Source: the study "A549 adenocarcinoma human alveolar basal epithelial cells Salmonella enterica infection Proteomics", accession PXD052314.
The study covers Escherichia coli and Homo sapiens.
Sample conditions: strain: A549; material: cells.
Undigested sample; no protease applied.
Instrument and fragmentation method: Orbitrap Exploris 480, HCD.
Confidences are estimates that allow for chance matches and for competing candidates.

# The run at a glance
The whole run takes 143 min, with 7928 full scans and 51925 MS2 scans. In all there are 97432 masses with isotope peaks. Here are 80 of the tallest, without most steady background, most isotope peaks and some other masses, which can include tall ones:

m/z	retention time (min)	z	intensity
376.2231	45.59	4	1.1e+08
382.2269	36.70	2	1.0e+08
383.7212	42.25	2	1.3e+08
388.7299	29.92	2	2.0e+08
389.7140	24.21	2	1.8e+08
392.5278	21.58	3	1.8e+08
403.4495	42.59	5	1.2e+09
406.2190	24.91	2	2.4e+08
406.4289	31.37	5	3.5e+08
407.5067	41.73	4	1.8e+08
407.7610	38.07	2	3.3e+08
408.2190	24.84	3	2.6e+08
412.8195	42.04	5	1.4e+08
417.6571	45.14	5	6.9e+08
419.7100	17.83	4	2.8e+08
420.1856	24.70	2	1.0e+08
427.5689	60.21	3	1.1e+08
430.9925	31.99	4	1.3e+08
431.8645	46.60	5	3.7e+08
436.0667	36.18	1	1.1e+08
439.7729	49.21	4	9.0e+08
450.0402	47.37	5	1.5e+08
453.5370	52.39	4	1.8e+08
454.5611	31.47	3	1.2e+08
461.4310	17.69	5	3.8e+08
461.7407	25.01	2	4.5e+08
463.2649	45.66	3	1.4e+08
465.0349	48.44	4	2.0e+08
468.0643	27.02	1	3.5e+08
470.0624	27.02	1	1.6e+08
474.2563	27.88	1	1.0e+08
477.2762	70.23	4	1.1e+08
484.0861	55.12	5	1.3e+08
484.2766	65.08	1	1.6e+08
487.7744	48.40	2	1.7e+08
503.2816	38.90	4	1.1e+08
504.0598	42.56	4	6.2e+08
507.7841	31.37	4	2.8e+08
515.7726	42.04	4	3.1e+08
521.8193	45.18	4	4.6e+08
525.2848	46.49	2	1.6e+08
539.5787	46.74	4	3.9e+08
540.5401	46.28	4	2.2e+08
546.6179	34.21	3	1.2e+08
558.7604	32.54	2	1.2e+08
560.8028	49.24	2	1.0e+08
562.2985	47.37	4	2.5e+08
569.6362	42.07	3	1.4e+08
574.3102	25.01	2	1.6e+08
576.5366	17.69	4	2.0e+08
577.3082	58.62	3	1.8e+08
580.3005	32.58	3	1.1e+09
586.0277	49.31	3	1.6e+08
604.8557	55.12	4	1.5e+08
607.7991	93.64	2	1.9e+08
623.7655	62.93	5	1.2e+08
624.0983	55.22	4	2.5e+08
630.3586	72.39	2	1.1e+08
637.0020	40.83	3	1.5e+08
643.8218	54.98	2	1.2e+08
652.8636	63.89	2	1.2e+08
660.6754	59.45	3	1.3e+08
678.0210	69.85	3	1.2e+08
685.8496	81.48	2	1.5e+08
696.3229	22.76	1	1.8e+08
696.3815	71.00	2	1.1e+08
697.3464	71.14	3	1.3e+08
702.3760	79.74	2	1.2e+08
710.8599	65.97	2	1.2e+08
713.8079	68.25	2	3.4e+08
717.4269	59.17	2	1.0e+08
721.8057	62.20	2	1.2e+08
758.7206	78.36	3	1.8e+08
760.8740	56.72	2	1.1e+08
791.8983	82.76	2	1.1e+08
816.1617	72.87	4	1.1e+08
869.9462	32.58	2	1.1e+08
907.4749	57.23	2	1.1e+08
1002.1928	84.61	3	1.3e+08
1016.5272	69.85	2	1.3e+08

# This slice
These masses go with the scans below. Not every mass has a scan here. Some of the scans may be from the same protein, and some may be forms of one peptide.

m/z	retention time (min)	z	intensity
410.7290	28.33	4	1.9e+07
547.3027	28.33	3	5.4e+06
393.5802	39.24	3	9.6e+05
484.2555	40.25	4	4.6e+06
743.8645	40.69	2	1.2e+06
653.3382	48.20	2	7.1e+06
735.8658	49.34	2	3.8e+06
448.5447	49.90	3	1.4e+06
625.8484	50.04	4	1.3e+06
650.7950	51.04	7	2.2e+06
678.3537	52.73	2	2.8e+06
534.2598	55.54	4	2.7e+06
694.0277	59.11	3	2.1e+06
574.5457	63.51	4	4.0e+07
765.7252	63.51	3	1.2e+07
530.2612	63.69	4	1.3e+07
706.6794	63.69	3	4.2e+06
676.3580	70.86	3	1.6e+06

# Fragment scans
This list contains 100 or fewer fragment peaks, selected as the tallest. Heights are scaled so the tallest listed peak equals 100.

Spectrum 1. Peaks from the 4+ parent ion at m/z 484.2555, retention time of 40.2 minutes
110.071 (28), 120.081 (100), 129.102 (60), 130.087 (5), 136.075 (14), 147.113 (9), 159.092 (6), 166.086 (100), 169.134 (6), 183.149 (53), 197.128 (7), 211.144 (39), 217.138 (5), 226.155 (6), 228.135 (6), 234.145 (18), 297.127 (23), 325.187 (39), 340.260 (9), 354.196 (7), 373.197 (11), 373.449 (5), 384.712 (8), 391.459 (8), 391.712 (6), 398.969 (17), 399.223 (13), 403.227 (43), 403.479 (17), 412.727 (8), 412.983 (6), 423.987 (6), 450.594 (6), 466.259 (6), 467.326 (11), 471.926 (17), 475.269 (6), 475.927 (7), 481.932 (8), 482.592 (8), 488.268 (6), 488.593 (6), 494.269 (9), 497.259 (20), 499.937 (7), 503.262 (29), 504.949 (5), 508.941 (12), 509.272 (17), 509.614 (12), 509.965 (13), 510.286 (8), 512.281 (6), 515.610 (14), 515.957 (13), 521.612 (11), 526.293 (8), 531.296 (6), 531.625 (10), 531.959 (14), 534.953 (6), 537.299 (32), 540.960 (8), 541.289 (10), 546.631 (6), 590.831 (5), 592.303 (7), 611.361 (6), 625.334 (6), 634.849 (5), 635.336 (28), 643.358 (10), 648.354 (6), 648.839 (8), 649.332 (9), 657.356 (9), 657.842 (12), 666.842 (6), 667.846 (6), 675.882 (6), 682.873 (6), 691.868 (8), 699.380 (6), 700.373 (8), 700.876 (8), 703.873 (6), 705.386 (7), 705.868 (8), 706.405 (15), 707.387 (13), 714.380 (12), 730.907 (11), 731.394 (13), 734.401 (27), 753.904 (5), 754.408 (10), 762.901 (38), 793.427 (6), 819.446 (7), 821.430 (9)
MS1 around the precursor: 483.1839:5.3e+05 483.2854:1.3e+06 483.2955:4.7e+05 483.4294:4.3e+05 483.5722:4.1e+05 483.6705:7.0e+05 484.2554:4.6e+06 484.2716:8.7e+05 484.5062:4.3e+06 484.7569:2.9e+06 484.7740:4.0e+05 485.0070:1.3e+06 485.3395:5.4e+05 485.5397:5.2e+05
Ranking:
1. PLNPKANREKM(ox)TQIMF (0.90)
Protein: Actin, cytoplasmic 2 (ACTG1, P63261) (or a close relative)
Matched peaks:
120.081,imm(F)
166.086,y1+
183.149,a2+
211.144,b2+
297.127,y2+
325.187,b3+
508.941,b13+++
509.272,b13+++ iso1
546.631,b14+++
648.354,b11++
762.901,b13++
819.446,b14++

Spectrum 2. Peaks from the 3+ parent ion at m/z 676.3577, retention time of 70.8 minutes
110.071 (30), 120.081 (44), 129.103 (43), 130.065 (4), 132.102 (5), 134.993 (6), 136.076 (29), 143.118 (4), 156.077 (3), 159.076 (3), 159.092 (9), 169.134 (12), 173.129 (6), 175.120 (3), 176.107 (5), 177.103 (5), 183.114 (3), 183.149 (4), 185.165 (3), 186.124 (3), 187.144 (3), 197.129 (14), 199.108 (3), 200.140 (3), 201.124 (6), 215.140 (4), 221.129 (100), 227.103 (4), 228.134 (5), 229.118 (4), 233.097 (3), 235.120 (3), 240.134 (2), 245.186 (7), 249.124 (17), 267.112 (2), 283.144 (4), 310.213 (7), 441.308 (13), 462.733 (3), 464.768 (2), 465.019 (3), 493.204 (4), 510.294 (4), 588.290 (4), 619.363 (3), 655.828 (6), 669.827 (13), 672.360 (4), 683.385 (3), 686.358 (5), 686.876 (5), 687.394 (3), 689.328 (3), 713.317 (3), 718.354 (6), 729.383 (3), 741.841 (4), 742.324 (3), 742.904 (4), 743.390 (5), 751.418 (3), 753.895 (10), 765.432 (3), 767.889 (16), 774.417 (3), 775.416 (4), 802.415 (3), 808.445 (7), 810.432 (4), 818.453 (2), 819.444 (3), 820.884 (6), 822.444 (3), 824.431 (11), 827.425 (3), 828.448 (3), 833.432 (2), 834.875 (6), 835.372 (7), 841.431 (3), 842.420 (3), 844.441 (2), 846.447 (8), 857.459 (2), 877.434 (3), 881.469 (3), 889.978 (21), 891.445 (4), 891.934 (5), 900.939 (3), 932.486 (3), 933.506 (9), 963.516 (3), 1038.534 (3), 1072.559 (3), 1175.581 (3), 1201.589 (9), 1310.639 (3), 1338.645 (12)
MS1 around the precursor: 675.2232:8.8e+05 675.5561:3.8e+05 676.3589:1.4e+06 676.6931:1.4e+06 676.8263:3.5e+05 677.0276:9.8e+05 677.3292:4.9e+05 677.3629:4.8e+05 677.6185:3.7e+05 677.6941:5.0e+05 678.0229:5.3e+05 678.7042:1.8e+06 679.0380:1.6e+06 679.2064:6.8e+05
Ranking:
1. TFYNELRVAPEEHPVLL (0.98)
Protein: Actin, cytoplasmic 2 (ACTG1, P63261) (or a close relative)
Matched peaks:
110.071,imm(H)
120.081,imm(F)
132.102,y1+
136.076,imm(Y)
169.134,internal PV-CO
197.129,internal PV
199.108,internal PE-CO
221.129,a2+
227.103,internal PE
235.120,internal HP
245.186,y2+
249.124,b2+
310.213,internal PVL
441.308,y4+
462.733,b7++
493.204,internal PEEH
689.328,internal PEEHPV
742.904,y13-NH3++
751.418,y13++
808.445,y14++
842.420,b14++
881.469,y15-NH3++
889.978,y15++
933.506,y8+
963.516,y16++

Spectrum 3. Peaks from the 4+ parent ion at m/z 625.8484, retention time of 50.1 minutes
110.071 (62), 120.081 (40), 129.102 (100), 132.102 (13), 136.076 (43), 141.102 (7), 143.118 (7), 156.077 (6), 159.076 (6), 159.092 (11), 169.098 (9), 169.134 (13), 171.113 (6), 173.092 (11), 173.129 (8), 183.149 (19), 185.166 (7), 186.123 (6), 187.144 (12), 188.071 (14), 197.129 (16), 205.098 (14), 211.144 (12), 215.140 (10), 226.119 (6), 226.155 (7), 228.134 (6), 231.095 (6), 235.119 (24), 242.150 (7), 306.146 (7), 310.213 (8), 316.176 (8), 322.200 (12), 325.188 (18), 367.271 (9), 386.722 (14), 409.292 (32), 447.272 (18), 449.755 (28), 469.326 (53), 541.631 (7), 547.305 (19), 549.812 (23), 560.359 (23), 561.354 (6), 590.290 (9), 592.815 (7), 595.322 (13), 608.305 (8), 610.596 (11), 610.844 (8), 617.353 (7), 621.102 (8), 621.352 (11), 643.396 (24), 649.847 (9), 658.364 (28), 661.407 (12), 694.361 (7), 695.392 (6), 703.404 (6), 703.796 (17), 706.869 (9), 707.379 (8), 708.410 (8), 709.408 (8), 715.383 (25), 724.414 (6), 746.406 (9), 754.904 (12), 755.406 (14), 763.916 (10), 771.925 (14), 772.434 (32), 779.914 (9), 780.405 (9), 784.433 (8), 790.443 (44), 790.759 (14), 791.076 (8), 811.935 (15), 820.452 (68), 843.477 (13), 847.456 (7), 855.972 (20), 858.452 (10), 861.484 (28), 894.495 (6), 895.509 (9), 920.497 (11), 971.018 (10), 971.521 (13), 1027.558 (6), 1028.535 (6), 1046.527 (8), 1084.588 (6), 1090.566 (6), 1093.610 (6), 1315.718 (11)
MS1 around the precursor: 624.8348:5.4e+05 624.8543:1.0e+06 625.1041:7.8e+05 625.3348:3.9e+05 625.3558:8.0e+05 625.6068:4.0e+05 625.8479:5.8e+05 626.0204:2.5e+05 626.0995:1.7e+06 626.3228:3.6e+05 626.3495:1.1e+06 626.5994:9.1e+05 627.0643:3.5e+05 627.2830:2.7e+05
Ranking:
1. HPVLLTEAPLNPKANREKMTQI (0.99)
Protein: Actin, cytoplasmic 2 (ACTG1, P63261) (or a close relative)
Matched peaks:
110.071,imm(H)
132.102,y1+
141.102,internal AP-CO
169.098,internal AP
169.134,internal PV-CO
183.149,internal PL-CO
187.144,internal LT-CO
197.129,internal PV
211.144,internal PL
215.140,internal LT
226.155,internal PK
228.134,internal LN
235.119,b2+
242.150,y2-H2O+
310.213,internal PVL
316.176,b3-H2O+
322.200,b6-H2O++
325.188,internal PLN
386.722,b7-H2O++
447.272,b4+
547.305,y14+++
560.359,b5+
621.352,precursor-H2O++++
643.396,b6-H2O+
649.847,y11-NH3++
658.364,y11++
661.407,b6+
706.869,y12-NH3++
715.383,y12++
771.925,y13++
772.434,b7-H2O+
790.443,b7+
811.935,y14-NH3++
820.452,y14++
843.477,b8-H2O+
847.456,y15-NH3++
855.972,y15++
861.484,b8+
920.497,y16++
971.018,y17++
971.521,y17++ iso1
1027.558,y18++
1090.566,y9+
1315.718,y11+

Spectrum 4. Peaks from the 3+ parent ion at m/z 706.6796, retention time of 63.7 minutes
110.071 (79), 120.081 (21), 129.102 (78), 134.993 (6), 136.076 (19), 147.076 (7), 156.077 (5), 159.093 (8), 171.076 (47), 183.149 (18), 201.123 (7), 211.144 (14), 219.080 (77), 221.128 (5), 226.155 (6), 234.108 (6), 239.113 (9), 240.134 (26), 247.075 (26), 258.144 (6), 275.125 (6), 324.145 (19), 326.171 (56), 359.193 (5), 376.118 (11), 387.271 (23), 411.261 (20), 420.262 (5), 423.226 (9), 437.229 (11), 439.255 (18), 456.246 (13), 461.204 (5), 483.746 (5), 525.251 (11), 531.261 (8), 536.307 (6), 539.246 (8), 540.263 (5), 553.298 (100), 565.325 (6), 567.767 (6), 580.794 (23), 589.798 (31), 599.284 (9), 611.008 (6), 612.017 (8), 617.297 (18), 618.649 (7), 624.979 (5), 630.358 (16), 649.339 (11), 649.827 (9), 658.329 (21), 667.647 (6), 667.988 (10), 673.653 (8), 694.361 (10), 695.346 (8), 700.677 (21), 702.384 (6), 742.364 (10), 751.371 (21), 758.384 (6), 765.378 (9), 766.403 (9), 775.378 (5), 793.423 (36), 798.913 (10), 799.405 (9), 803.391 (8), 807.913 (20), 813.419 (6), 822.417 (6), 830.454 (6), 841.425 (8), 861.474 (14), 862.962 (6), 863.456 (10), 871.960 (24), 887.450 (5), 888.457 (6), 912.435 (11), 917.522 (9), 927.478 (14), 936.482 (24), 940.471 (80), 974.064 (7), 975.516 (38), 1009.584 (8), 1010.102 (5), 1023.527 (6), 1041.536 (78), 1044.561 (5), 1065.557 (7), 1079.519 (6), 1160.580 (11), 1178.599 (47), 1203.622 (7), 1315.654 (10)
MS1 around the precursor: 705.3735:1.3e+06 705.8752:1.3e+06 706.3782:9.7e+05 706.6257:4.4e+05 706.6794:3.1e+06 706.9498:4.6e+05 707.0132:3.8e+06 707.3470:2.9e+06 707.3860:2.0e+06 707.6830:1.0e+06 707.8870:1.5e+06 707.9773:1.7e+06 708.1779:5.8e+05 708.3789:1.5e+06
Ranking:
1. DMEKIWHHTFYNELRV (0.99)
Protein: Actin, cytoplasmic 2 (ACTG1, P63261) (or a close relative)
Matched peaks:
110.071,imm(H)
120.081,imm(F)
136.076,imm(Y)
159.093,imm(W)
219.080,a2+
239.113,internal HT
240.134,internal EK-H2O
247.075,b2+
258.144,internal EK
275.125,internal HH
324.145,internal WH
376.118,b3+
387.271,y3+
437.229,internal IWH
461.204,internal WHH
539.246,b8++
565.325,internal KIWH
580.794,y9-H2O++
589.798,y9++
599.284,b5-H2O+
617.297,b5+
630.358,y5+
658.329,y10++
700.677,precursor-H2O+++
742.364,y11-H2O++
751.371,y11++
793.423,y6+
798.913,y12-H2O++
799.405,y12-NH3++
807.913,y12++
862.962,y13-H2O++
863.456,y13-H2O++ iso1
871.960,y13++
927.478,y14-H2O++
936.482,y14++
1023.527,y8-H2O+
1041.536,y8+
1160.580,y9-H2O+
1178.599,y9+
1315.654,y10+

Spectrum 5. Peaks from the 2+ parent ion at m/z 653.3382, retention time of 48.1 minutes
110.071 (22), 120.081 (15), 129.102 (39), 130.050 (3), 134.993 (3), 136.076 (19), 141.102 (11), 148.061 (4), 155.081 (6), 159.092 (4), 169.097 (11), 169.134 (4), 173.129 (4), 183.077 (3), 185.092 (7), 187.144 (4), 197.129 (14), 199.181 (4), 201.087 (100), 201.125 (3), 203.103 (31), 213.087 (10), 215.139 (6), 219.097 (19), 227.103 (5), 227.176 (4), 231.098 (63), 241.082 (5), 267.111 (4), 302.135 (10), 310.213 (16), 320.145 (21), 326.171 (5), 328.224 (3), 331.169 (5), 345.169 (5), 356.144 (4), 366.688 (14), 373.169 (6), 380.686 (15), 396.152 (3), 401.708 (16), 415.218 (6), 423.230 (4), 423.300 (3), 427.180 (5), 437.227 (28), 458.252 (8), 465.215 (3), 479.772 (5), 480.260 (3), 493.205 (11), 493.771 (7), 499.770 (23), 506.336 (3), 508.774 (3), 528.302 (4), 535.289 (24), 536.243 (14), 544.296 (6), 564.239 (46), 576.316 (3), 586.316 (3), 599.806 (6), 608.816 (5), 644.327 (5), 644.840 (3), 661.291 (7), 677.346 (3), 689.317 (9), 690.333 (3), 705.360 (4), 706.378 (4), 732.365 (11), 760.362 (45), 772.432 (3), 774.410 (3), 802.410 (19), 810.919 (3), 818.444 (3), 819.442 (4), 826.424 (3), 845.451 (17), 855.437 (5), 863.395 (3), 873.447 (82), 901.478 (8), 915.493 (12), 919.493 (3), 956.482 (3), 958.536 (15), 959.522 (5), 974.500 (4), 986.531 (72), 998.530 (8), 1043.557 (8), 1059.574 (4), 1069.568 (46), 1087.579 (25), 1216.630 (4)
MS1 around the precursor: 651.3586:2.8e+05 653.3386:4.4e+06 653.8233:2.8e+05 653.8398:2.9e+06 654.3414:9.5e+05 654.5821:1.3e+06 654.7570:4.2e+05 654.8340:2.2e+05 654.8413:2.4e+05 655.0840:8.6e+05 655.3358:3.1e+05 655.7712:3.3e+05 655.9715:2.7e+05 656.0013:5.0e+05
Ranking:
1. APEEHPVLLTEA (0.99)
Protein: Actin, cytoplasmic 2 (ACTG1, P63261) (or a close relative)
Matched peaks:
110.071,imm(H)
141.102,a2+
169.097,b2+
169.134,internal PV-CO
187.144,internal LT-CO
197.129,internal PV
199.181,internal LL-CO
201.087,y2-H2O+
203.103,internal TE-CO
213.087,internal TE-H2O
215.139,internal LT
219.097,y2+
227.103,internal PE
227.176,internal LL
231.098,internal TE
267.111,internal EH
302.135,y3-H2O+
310.213,internal PVL
320.145,y3+
328.224,internal LLT
356.144,internal PEE
380.686,b7++
396.152,internal EEH
415.218,y4-H2O+
423.300,internal PVLL
427.180,b4+
437.227,b8++
493.205,internal PEEH
493.771,b9++
528.302,y5-H2O+
535.289,b10-H2O++
536.243,a5+
544.296,b10++
564.239,b5+
599.806,b11-H2O++
608.816,b11++
644.327,precursor-H2O++
661.291,b6+
732.365,a7+
760.362,b7+
845.451,a8+
855.437,b8-H2O+
873.447,b8+
958.536,a9+
986.531,b9+
1069.568,b10-H2O+
1087.579,b10+
1216.630,b11+

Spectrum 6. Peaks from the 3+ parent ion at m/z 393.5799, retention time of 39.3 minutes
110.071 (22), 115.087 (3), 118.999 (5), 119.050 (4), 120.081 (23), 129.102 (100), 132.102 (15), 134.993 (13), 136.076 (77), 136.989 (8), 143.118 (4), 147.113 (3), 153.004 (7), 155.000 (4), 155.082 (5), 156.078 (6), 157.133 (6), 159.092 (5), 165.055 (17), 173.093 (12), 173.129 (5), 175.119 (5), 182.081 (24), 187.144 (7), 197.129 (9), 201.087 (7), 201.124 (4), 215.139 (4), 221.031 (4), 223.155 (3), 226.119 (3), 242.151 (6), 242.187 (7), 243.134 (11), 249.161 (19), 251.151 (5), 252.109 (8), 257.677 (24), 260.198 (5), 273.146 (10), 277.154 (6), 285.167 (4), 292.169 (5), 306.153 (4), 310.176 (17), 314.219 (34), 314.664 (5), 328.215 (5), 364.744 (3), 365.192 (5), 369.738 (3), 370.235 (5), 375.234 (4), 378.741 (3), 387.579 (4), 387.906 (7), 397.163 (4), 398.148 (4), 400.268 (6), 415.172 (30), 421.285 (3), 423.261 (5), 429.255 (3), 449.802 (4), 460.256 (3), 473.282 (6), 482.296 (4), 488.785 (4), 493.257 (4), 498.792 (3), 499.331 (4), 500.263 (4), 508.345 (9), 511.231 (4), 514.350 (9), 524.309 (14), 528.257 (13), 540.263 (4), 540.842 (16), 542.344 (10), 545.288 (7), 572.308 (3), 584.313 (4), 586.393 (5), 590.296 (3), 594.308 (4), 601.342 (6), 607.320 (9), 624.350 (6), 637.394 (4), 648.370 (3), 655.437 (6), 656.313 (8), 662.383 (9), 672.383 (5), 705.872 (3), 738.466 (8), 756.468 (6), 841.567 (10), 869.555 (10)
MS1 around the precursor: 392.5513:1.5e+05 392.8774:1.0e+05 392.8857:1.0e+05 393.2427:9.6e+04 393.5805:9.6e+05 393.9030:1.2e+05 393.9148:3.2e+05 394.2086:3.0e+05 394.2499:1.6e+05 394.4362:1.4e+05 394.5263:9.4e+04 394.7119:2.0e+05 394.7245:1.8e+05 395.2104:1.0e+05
Ranking:
1. SKRGILTLKY (0.99)
Protein: Actin, cytoplasmic 2 (ACTG1, P63261) (or a close relative)
Matched peaks:
136.076,imm(Y)
182.081,y1+
310.176,y2+
328.215,b6++
369.738,b7-H2O++
378.741,b7++
387.579,precursor-H2O+++
387.906,precursor-NH3+++
423.261,y3+
429.255,b4+
482.296,y8++
499.331,b9++
514.350,a5+
524.309,y4+
542.344,b5+
637.394,y5+
655.437,b6+
738.466,b7-H2O+
756.468,b7+
841.567,a8+
869.555,b8+

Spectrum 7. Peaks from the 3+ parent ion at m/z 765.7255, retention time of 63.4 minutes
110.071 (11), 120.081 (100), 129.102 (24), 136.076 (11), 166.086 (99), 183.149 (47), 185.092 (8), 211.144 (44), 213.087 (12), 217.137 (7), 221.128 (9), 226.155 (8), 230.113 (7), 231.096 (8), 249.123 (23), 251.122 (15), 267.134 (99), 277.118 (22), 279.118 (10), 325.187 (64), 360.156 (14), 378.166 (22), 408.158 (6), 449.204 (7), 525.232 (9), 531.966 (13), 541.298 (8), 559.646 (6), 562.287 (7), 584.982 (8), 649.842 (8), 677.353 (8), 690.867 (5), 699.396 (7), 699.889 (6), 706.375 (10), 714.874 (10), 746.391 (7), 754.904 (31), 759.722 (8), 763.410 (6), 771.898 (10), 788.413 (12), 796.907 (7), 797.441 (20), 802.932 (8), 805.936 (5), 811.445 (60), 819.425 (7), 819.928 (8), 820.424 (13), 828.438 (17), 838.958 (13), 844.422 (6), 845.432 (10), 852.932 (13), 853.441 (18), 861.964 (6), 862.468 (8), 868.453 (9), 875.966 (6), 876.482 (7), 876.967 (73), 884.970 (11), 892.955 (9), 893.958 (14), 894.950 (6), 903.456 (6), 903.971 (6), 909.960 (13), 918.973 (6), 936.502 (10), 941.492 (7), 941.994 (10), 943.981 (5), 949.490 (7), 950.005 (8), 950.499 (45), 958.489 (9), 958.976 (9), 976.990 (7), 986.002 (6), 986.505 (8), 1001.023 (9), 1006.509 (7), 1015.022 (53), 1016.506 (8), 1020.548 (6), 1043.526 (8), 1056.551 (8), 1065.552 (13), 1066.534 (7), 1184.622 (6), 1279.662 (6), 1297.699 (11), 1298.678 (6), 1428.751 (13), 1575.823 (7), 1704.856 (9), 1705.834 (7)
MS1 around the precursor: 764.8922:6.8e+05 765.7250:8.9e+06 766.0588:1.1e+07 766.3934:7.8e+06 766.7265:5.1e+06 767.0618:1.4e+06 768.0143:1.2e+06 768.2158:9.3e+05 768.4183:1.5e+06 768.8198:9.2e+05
Compared with scan 1, this peptide measures about 361.16 Da heavier. Shared peaks include that scan's b2+, b3+ and y1+.
Ranking:
1. PLNPKANREKMTQIMFETF (0.99)
Protein: Actin, cytoplasmic 2 (ACTG1, P63261) (or a close relative)
Matched peaks:
120.081,imm(F)
166.086,y1+
183.149,a2+
211.144,b2+
213.087,internal ET-H2O
226.155,internal PK
230.113,internal TQ
231.096,internal ET
249.123,y2-H2O+
251.122,internal MF-CO
267.134,y2+
277.118,internal FE
279.118,internal MF
325.187,b3+
378.166,y3-H2O+
408.158,internal MFE
525.232,y4-H2O+
746.391,b13-NH3++
754.904,b13++
759.722,precursor-H2O+++
802.932,b14-NH3++
811.445,b14++
868.453,b15-NH3++
876.967,b15++
941.492,b16-H2O++
941.994,b16-NH3++
950.499,b16++
976.990,y16-H2O++
986.002,y16++
986.505,y16++ iso1
1006.509,b17-NH3++
1015.022,b17++
1065.552,b18++

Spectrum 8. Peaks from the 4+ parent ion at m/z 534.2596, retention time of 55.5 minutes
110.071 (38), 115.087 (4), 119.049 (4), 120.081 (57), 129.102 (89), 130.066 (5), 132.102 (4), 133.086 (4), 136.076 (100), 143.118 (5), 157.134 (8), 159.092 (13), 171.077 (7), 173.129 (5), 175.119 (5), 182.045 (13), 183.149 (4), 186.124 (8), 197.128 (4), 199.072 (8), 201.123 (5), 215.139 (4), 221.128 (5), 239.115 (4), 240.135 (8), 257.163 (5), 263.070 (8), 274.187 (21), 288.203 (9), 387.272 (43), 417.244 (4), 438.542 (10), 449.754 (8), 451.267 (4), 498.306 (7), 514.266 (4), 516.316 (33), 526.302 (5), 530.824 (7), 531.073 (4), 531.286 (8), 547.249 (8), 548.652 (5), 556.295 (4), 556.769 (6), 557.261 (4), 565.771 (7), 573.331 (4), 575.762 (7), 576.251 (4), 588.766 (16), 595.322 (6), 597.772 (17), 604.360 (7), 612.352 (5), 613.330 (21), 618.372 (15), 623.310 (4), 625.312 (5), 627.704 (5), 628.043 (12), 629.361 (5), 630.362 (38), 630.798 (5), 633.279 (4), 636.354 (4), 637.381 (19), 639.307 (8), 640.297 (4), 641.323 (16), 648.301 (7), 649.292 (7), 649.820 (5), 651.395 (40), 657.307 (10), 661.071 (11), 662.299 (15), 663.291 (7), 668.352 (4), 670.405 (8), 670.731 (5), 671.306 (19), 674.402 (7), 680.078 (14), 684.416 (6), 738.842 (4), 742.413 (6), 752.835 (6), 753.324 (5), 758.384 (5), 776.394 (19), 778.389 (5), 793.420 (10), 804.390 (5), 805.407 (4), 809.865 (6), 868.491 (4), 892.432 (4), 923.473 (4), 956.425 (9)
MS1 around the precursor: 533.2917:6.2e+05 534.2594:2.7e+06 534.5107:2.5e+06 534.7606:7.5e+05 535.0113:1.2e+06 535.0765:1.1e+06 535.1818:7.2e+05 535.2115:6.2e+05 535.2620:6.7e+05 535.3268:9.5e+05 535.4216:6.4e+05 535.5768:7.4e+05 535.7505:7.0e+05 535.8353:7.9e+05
Compared with scan 4, this peptide measures about 15.99 Da heavier. The peaks in common include scan 4's y3+, y5+ and y6+. Moved by the same mass, divided by the ion's charge: scan 4's b2+ to 263.070, b8++ to 547.249.
Ranking:
1. DM(ox)EKIWHHTFYNELRV (0.99)
Protein: Actin, cytoplasmic 2 (ACTG1, P63261) (or a close relative)
Matched peaks:
110.071,imm(H)
120.081,imm(F)
136.076,imm(Y)
159.092,imm(W)
199.072,b2-CH4SO+
239.115,internal HT
257.163,y2-NH3+
263.070,b2+
274.187,y2+
387.272,y3+
498.306,y4-H2O+
516.316,y4+
547.249,b8++
588.766,b9-H2O++
597.772,b9++
612.352,y5-H2O+
613.330,y5-NH3+
630.362,y5+
649.820,y10-NH3++
662.299,b10-H2O++
671.306,b10++
752.835,b11++
776.394,y6-NH3+
793.420,y6+
809.865,b12++
892.432,b7-CH4SO+
956.425,b7+

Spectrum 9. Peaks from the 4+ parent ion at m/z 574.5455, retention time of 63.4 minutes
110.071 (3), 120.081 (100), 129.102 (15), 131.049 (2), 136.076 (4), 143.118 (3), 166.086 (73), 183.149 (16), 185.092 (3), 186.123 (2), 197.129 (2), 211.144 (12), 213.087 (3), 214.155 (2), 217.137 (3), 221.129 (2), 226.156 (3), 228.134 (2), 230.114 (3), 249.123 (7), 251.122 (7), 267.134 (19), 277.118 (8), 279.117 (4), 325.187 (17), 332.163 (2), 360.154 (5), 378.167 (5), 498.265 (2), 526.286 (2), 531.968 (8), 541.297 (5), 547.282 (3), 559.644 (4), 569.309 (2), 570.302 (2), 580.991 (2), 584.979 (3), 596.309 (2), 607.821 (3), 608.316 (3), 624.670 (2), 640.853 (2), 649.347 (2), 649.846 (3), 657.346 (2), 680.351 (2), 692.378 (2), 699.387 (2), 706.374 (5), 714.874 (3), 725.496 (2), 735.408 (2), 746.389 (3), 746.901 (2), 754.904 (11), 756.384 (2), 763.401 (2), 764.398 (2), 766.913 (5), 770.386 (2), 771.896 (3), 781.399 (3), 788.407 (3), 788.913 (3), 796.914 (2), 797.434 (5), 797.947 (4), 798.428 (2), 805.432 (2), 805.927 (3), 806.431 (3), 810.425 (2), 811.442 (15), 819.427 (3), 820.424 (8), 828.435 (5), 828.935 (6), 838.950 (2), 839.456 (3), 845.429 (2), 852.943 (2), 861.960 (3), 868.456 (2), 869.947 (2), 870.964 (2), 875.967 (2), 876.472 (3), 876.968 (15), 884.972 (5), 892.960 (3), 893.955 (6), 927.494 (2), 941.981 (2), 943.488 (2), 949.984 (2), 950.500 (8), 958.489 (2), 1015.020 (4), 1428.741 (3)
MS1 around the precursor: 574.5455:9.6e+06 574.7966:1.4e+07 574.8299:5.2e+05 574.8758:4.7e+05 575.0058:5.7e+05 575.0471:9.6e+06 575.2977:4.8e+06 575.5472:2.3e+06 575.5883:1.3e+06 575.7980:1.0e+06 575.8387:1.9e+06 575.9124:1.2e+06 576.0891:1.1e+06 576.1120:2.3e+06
The same neutral mass as scan 7, in a different charge state and at about the same time. Recurring here: that scan's b3+, b13++, b14++, b15++, b16++, b17++, y1+ and y2+.
Ranking:
1. PLNPKANREKMTQIMFETF (0.99)
Protein: Actin, cytoplasmic 2 (ACTG1, P63261) (or a close relative)
Matched peaks:
120.081,imm(F)
166.086,y1+
183.149,a2+
211.144,b2+
226.156,internal PK
228.134,internal LN
230.114,internal TQ
249.123,y2-H2O+
251.122,internal MF-CO
267.134,y2+
277.118,internal FE
279.117,internal MF
325.187,b3+
378.167,y3-H2O+
541.297,b14+++
584.979,b15+++
735.408,b7+
746.389,b13-NH3++
754.904,b13++
811.442,b14++
868.456,b15-NH3++
876.968,b15++
941.981,b16-NH3++
950.500,b16++
1015.020,b17++

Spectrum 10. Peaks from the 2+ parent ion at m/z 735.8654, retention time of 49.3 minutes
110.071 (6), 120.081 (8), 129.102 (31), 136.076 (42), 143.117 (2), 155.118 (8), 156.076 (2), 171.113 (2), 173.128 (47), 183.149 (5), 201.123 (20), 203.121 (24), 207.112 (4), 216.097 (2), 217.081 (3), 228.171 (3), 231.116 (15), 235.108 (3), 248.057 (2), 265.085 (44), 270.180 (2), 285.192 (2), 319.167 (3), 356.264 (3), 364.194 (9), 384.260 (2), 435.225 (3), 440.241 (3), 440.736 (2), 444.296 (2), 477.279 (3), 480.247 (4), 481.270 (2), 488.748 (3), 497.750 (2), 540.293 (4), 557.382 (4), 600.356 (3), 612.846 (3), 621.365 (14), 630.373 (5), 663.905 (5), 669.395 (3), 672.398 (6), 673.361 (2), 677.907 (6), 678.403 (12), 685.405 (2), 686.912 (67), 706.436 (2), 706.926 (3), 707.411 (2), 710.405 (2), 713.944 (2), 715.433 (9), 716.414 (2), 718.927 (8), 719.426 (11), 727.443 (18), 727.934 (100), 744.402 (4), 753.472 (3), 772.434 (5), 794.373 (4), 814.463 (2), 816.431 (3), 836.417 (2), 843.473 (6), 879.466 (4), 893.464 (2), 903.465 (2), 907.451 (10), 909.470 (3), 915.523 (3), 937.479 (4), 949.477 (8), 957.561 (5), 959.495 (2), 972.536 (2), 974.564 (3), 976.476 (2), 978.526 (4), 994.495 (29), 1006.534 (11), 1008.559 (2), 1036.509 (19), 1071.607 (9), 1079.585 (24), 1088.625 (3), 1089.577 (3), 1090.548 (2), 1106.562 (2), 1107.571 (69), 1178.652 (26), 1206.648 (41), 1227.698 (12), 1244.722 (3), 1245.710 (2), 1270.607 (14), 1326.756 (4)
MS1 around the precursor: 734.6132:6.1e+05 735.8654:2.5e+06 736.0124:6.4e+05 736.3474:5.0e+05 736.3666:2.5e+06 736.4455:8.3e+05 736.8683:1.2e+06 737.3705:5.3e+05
Ranking:
1. SLYASGRTTGIVMD (0.99)
Protein: Actin, cytoplasmic 2 (ACTG1, P63261) (or a close relative)
Matched peaks:
136.076,imm(Y)
173.128,a2+
201.123,b2+
216.097,internal ASG
265.085,y2+
270.180,internal GIV
435.225,b4+
488.748,b10-H2O++
497.750,b10++
937.479,b9+
949.477,y9+
976.476,b10-H2O+
994.495,b10+
1036.509,y10+
1079.585,a11+
1089.577,b11-H2O+
1090.548,b11-NH3+
1107.571,b11+
1178.652,a12+
1206.648,b12+
1270.607,y12+

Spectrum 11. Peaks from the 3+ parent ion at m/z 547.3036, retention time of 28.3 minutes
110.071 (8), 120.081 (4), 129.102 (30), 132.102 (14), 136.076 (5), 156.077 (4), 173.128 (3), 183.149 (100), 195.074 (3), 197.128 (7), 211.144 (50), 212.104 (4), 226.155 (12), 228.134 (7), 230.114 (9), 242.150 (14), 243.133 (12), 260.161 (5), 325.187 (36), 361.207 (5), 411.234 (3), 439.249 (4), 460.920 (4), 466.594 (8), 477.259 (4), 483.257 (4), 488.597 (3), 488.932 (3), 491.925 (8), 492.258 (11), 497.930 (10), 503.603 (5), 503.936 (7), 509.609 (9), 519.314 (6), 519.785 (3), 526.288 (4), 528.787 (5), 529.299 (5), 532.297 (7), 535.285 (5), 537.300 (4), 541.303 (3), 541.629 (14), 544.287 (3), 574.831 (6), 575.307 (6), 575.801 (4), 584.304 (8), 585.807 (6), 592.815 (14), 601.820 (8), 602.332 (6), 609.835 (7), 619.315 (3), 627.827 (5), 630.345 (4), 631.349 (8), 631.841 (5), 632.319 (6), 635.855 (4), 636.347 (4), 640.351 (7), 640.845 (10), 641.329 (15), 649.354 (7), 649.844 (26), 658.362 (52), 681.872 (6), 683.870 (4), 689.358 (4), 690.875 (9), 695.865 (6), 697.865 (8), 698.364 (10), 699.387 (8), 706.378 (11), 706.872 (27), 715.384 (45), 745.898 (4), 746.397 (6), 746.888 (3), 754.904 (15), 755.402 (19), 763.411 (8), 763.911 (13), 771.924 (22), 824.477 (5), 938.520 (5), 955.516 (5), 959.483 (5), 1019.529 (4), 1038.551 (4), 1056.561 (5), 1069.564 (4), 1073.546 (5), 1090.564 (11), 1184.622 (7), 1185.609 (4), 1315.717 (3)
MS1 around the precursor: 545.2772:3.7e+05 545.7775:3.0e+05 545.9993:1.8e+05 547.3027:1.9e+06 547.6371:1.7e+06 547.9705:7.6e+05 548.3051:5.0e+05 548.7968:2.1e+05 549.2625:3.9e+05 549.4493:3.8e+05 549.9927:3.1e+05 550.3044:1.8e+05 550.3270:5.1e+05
Relative to scan 9, the neutral mass is about 655.26 Da lighter. Shared peaks include that scan's b2+, b3+ and b13++.
Ranking:
1. PLNPKANREKMTQI (0.99)
Protein: Actin, cytoplasmic 2 (ACTG1, P63261) (or a close relative)
Matched peaks:
132.102,y1+
183.149,a2+
211.144,b2+
212.104,internal NP
226.155,internal PK
228.134,internal LN
230.114,internal TQ
242.150,y2-H2O+
243.133,y2-NH3+
260.161,y2+
325.187,b3+
361.207,y3+
411.234,internal NPKA
477.259,y12+++
541.303,precursor-H2O+++
541.629,precursor-NH3+++
574.831,b10++
602.332,y5-H2O+
609.835,y10++
631.349,b11-H2O++
631.841,b11-NH3++
640.351,b11++
649.354,y11-H2O++
649.844,y11-NH3++
658.362,y11++
681.872,b12-H2O++
690.875,b12++
706.378,y12-H2O++
706.872,y12-NH3++
715.384,y12++
745.898,b13-H2O++
746.397,b13-NH3++
754.904,b13++
755.402,b13++ iso1
763.411,y13-NH3++
763.911,y13-NH3++ iso1
771.924,y13++
1019.529,y8+
1073.546,y9-NH3+
1090.564,y9+
1315.717,y11+

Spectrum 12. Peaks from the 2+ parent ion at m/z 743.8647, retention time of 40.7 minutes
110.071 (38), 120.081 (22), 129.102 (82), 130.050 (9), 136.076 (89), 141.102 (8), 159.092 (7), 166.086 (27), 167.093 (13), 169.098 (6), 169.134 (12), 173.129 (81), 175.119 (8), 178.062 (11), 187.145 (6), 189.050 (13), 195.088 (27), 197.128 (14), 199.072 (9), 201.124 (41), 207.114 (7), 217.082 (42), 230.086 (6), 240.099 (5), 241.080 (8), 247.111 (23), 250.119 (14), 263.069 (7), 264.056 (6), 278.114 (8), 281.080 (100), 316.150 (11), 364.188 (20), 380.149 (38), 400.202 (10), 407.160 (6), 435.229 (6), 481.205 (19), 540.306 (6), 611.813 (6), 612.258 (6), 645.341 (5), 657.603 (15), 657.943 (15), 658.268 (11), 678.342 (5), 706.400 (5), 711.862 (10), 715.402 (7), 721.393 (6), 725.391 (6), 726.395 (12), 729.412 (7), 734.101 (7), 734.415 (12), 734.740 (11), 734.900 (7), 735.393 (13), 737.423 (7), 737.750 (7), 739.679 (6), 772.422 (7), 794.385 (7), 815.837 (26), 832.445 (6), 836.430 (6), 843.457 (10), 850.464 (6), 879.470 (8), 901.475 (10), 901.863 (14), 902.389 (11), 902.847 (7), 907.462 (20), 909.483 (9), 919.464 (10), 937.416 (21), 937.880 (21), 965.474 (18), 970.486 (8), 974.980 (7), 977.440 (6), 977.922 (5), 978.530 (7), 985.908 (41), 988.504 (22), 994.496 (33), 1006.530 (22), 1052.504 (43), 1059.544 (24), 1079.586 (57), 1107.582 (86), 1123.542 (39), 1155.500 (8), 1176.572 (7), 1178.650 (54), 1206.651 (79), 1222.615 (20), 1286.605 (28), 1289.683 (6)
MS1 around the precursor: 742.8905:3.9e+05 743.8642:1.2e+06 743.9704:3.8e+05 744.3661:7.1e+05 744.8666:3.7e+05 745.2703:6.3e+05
Relative to scan 10, the neutral mass is about 16.00 Da heavier. Recurring here: scan 10's b2+, b4+, b10+, b11+ and b12+. Shifted by that mass: scan 10's y2+ to 281.080, y9+ to 965.474, y10+ to 1052.504, y12+ to 1286.605.
Ranking:
1. SLYASGRTTGIVM(ox)D (0.99)
Protein: Actin, cytoplasmic 2 (ACTG1, P63261) (or a close relative)
Matched peaks:
136.076,imm(Y)
173.129,a2+
201.124,b2+
217.082,y2-CH4SO+
263.069,y2-H2O+
281.080,y2+
316.150,y3-CH4SO+
364.188,b3+
380.149,y3+
435.229,b4+
711.862,precursor-CH4SO++
836.430,b8+
901.475,y9-CH4SO+
919.464,b9-H2O+
965.474,y9+
988.504,y10-CH4SO+
994.496,b10+
1052.504,y10+
1059.544,y11-CH4SO+
1079.586,a11+
1107.582,b11+
1123.542,y11+
1178.650,a12+
1206.651,b12+
1222.615,y12-CH4SO+
1286.605,y12+
1289.683,b13-CH4SO+

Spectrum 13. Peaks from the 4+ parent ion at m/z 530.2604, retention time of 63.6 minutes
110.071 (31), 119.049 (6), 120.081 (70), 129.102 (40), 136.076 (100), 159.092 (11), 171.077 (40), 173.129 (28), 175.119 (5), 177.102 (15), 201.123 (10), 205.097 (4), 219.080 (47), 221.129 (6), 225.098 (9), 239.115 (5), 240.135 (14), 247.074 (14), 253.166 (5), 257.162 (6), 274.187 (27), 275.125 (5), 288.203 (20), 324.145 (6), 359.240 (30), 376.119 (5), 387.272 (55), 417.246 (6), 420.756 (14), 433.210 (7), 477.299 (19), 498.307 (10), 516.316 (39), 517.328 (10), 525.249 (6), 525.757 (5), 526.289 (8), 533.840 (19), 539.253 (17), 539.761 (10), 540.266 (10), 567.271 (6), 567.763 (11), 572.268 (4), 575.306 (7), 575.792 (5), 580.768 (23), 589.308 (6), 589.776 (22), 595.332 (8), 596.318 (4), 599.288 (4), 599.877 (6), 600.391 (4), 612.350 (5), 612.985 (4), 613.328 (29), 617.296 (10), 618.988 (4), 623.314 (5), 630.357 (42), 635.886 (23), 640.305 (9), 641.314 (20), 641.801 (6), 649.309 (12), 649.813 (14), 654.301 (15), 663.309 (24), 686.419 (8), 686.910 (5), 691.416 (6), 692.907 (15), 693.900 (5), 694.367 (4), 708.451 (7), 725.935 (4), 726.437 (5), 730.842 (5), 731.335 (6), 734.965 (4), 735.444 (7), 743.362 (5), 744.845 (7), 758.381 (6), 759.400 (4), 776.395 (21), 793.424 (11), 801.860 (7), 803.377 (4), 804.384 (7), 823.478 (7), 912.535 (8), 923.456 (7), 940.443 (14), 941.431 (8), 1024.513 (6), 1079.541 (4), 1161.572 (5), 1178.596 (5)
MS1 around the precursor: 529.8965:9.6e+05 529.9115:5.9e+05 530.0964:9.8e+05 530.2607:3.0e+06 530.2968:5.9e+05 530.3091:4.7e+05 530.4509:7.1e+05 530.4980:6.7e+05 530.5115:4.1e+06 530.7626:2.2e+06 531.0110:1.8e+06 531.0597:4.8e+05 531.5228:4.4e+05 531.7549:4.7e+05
Same neutral mass as scan 4, at another charge and at about the same time. Recurring here: that scan's b2+, b3+, b5+, b8++, y3+, y5+, y6+ and y9+.
Ranking:
1. DMEKIWHHTFYNELRV (0.99)
Protein: Actin, cytoplasmic 2 (ACTG1, P63261) (or a close relative)
Matched peaks:
110.071,imm(H)
120.081,imm(F)
136.076,imm(Y)
159.092,imm(W)
219.080,a2+
239.115,internal HT
247.074,b2+
257.162,y2-NH3+
274.187,y2+
275.125,internal HH
324.145,internal WH
376.119,b3+
387.272,y3+
498.307,y4-H2O+
516.316,y4+
525.757,precursor-H2O++++
539.253,b8++
580.768,b9-H2O++
589.776,b9++
599.288,b5-H2O+
612.350,y5-H2O+
613.328,y5-NH3+
617.296,b5+
630.357,y5+
649.813,y10-NH3++
654.301,b10-H2O++
663.309,b10++
744.845,b11++
776.395,y6-NH3+
793.424,y6+
801.860,b12++
803.377,b6+
923.456,y7-NH3+
940.443,b7+
1024.513,y8-NH3+
1161.572,y9-NH3+
1178.596,y9+

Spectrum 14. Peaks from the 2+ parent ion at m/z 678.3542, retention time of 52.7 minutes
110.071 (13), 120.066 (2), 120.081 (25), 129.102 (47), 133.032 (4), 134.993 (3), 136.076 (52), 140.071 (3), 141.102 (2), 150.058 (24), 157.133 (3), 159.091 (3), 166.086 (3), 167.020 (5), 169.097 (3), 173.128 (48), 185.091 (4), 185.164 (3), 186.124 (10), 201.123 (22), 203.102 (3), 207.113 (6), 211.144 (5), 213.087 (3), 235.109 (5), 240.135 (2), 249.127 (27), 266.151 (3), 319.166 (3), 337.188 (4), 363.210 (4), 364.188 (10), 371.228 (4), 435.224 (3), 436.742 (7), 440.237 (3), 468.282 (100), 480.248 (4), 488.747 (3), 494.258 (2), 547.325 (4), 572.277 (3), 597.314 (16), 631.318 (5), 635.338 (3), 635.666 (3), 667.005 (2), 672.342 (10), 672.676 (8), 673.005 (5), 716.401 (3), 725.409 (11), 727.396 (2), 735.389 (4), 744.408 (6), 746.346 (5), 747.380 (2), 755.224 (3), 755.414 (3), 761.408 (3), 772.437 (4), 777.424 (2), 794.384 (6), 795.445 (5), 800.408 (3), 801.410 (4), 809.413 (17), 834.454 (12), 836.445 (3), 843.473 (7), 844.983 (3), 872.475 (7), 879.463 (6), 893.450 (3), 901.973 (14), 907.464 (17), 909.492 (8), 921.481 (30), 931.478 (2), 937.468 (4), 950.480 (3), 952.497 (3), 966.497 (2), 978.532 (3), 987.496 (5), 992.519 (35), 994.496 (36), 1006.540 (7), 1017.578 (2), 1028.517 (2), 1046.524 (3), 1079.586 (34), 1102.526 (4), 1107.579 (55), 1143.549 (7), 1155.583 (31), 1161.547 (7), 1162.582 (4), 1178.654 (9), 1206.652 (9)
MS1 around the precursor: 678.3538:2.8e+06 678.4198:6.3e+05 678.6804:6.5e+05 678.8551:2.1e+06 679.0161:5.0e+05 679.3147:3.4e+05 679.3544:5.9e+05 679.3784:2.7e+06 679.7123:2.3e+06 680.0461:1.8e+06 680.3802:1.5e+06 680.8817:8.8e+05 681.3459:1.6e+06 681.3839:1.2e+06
Against scan 10, this peptide measures about 115.02 Da lighter. Recurring here: scan 10's b2+, b4+, b9+, b10+, b11+ and b12+. Shifted by that mass: scan 10's y2+ to 150.058 (y1+ here), y9+ to 834.454 (y8+ here), y10+ to 921.481 (y9+ here), y12+ to 1155.583 (y11+ here).
Ranking:
1. SLYASGRTTGIVM (0.99)
Protein: Actin, cytoplasmic 2 (ACTG1, P63261) (or a close relative)
Matched peaks:
136.076,imm(Y)
150.058,y1+
173.128,a2+
185.091,internal TT-H2O
201.123,b2+
203.102,internal TT
207.113,internal YA-CO
235.109,internal YA
249.127,y2+
364.188,b3+
371.228,internal TGIV
435.224,b4+
488.747,b10-H2O++
777.424,y7+
834.454,y8+
921.481,y9+
937.468,b9+
966.497,a10+
992.519,y10+
994.496,b10+
1079.586,a11+
1107.579,b11+
1155.583,y11+
1178.654,a12+
1206.652,b12+

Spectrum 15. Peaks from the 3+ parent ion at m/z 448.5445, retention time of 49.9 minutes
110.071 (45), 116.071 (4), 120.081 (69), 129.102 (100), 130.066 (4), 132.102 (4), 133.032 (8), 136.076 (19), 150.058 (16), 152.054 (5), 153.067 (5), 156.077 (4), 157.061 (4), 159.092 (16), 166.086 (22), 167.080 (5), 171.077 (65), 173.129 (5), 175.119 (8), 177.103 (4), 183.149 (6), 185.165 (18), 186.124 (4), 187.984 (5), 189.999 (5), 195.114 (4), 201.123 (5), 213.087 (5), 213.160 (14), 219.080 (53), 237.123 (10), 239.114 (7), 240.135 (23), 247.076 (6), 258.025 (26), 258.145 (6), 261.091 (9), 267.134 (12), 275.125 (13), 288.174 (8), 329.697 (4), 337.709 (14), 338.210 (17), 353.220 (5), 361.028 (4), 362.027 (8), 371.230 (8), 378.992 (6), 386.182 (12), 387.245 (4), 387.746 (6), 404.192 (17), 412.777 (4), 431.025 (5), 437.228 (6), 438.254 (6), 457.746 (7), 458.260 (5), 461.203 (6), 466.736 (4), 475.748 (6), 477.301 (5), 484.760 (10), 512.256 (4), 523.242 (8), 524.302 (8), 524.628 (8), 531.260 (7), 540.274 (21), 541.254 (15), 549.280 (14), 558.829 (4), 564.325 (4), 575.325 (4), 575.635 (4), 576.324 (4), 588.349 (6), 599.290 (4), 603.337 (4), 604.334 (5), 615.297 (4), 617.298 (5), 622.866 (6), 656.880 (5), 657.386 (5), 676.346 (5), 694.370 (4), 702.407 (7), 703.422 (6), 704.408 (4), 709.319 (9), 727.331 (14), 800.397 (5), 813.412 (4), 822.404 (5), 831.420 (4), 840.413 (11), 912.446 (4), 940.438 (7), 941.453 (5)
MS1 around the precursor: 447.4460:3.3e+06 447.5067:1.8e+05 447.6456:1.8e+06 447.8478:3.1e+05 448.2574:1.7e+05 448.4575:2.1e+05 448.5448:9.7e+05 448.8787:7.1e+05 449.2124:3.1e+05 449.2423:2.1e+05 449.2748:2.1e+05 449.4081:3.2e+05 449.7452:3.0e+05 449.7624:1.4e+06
Relative to scan 13, this peptide measures about 774.40 Da lighter. Recurring here: scan 13's b2+, b5+ and b7+. Shifted by that mass: that scan's y9+ to 404.192 (y3+ here).
Ranking:
1. DMEKIWHHTF (0.99)
Protein: Actin, cytoplasmic 2 (ACTG1, P63261) (or a close relative)
Matched peaks:
110.071,imm(H)
120.081,imm(F)
159.092,imm(W)
166.086,y1+
219.080,a2+
247.076,b2+
267.134,y2+
353.220,internal EKI-H2O
371.230,internal EKI
386.182,y3-H2O+
404.192,y3+
437.228,internal IWH
461.203,internal WHH
475.748,y7-H2O++
484.760,y7++
523.242,y4-H2O+
540.274,y8-H2O++
541.254,y4+
549.280,y8++
599.290,b5-H2O+
617.298,b5+
709.319,y5-H2O+
727.331,y5+
822.404,y6-H2O+
840.413,y6+
912.446,a7+
940.438,b7+

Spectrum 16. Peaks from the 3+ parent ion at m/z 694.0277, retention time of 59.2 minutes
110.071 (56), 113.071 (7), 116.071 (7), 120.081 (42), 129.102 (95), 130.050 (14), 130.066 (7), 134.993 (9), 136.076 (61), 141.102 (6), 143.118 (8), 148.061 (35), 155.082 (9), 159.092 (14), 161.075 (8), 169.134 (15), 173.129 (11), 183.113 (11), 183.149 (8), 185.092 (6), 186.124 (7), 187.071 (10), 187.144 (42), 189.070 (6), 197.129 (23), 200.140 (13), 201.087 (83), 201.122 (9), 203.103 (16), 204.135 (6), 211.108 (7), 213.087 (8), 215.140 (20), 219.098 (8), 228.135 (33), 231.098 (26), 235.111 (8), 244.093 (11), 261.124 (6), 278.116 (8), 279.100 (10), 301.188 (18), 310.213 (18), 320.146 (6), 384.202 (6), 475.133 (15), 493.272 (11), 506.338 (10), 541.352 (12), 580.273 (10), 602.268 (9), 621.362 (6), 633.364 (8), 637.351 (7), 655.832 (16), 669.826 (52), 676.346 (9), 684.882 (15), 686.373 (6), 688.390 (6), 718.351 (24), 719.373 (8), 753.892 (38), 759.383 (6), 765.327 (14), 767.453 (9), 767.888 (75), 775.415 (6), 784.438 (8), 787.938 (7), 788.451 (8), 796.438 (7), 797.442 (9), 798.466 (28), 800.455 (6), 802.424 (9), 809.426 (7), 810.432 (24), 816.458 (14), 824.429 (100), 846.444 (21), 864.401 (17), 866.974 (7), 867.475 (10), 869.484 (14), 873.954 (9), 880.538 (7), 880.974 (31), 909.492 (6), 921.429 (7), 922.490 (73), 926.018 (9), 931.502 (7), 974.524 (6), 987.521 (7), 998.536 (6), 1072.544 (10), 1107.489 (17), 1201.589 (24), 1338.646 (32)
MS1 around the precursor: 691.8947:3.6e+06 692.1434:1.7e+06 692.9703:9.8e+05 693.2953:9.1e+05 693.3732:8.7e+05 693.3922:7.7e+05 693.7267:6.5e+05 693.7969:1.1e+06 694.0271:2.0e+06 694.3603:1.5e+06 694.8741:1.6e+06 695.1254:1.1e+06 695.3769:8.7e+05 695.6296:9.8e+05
Compared with scan 5, the neutral mass is about 774.40 Da heavier. The peaks in common include that scan's y2+ and y3+. Shifted by that mass, divided by the ion's charge: that scan's b4+ to 1201.589 (b10+ here), b5+ to 1338.646 (b11+ here), b7++ to 767.888 (b13++ here), b8++ to 824.429 (b14++ here), b9++ to 880.974 (b15++ here).
Ranking:
1. YNELRVAPEEHPVLLTEA (0.99)
Protein: Actin, cytoplasmic 2 (ACTG1, P63261) (or a close relative)
Matched peaks:
110.071,imm(H)
136.076,imm(Y)
201.087,y2-H2O+
219.098,y2+
278.116,b2+
310.213,internal PVL
320.146,y3+
669.826,b11++
676.346,b5+
718.351,b12++
759.383,b13-NH3++
767.888,b13++
775.415,b6+
824.429,b14++
846.444,b7+
880.974,b15++
922.490,b16-H2O++
931.502,b16++
1072.544,b9+
1201.589,b10+
1338.646,b11+

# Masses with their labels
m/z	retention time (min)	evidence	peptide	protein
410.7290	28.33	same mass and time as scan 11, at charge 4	PLNPKANREKMTQI	ACTG1 (or a close relative)
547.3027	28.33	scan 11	PLNPKANREKMTQI	ACTG1 (or a close relative)
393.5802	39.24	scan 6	SKRGILTLKY	ACTG1 (or a close relative)
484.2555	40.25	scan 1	PLNPKANREKM(ox)TQIMF	ACTG1 (or a close relative)
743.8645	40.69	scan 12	SLYASGRTTGIVM(ox)D	ACTG1 (or a close relative)
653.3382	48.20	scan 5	APEEHPVLLTEA	ACTG1 (or a close relative)
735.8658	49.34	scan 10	SLYASGRTTGIVMD	ACTG1 (or a close relative)
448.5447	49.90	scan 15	DMEKIWHHTF	ACTG1 (or a close relative)
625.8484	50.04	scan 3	HPVLLTEAPLNPKANREKMTQI	ACTG1 (or a close relative)
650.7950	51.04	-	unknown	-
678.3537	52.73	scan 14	SLYASGRTTGIVM	ACTG1 (or a close relative)
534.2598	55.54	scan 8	DM(ox)EKIWHHTFYNELRV	ACTG1 (or a close relative)
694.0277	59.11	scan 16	YNELRVAPEEHPVLLTEA	ACTG1 (or a close relative)
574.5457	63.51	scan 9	PLNPKANREKMTQIMFETF	ACTG1 (or a close relative)
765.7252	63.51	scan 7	PLNPKANREKMTQIMFETF	ACTG1 (or a close relative)
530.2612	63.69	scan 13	DMEKIWHHTFYNELRV	ACTG1 (or a close relative)
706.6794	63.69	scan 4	DMEKIWHHTFYNELRV	ACTG1 (or a close relative)
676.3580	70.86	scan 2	TFYNELRVAPEEHPVLL	ACTG1 (or a close relative)

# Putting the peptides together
- Scans 1, 2, 3, 4, 5, 6, 7, 8, 9, 10, 11, 12, 13, 14, 15 and 16: 12 peptides of Actin, cytoplasmic 2 (ACTG1, P63261). These scans cover residues 60-69, 81-127 and 141-154 of its 375 residues. Each could also come from a close relative.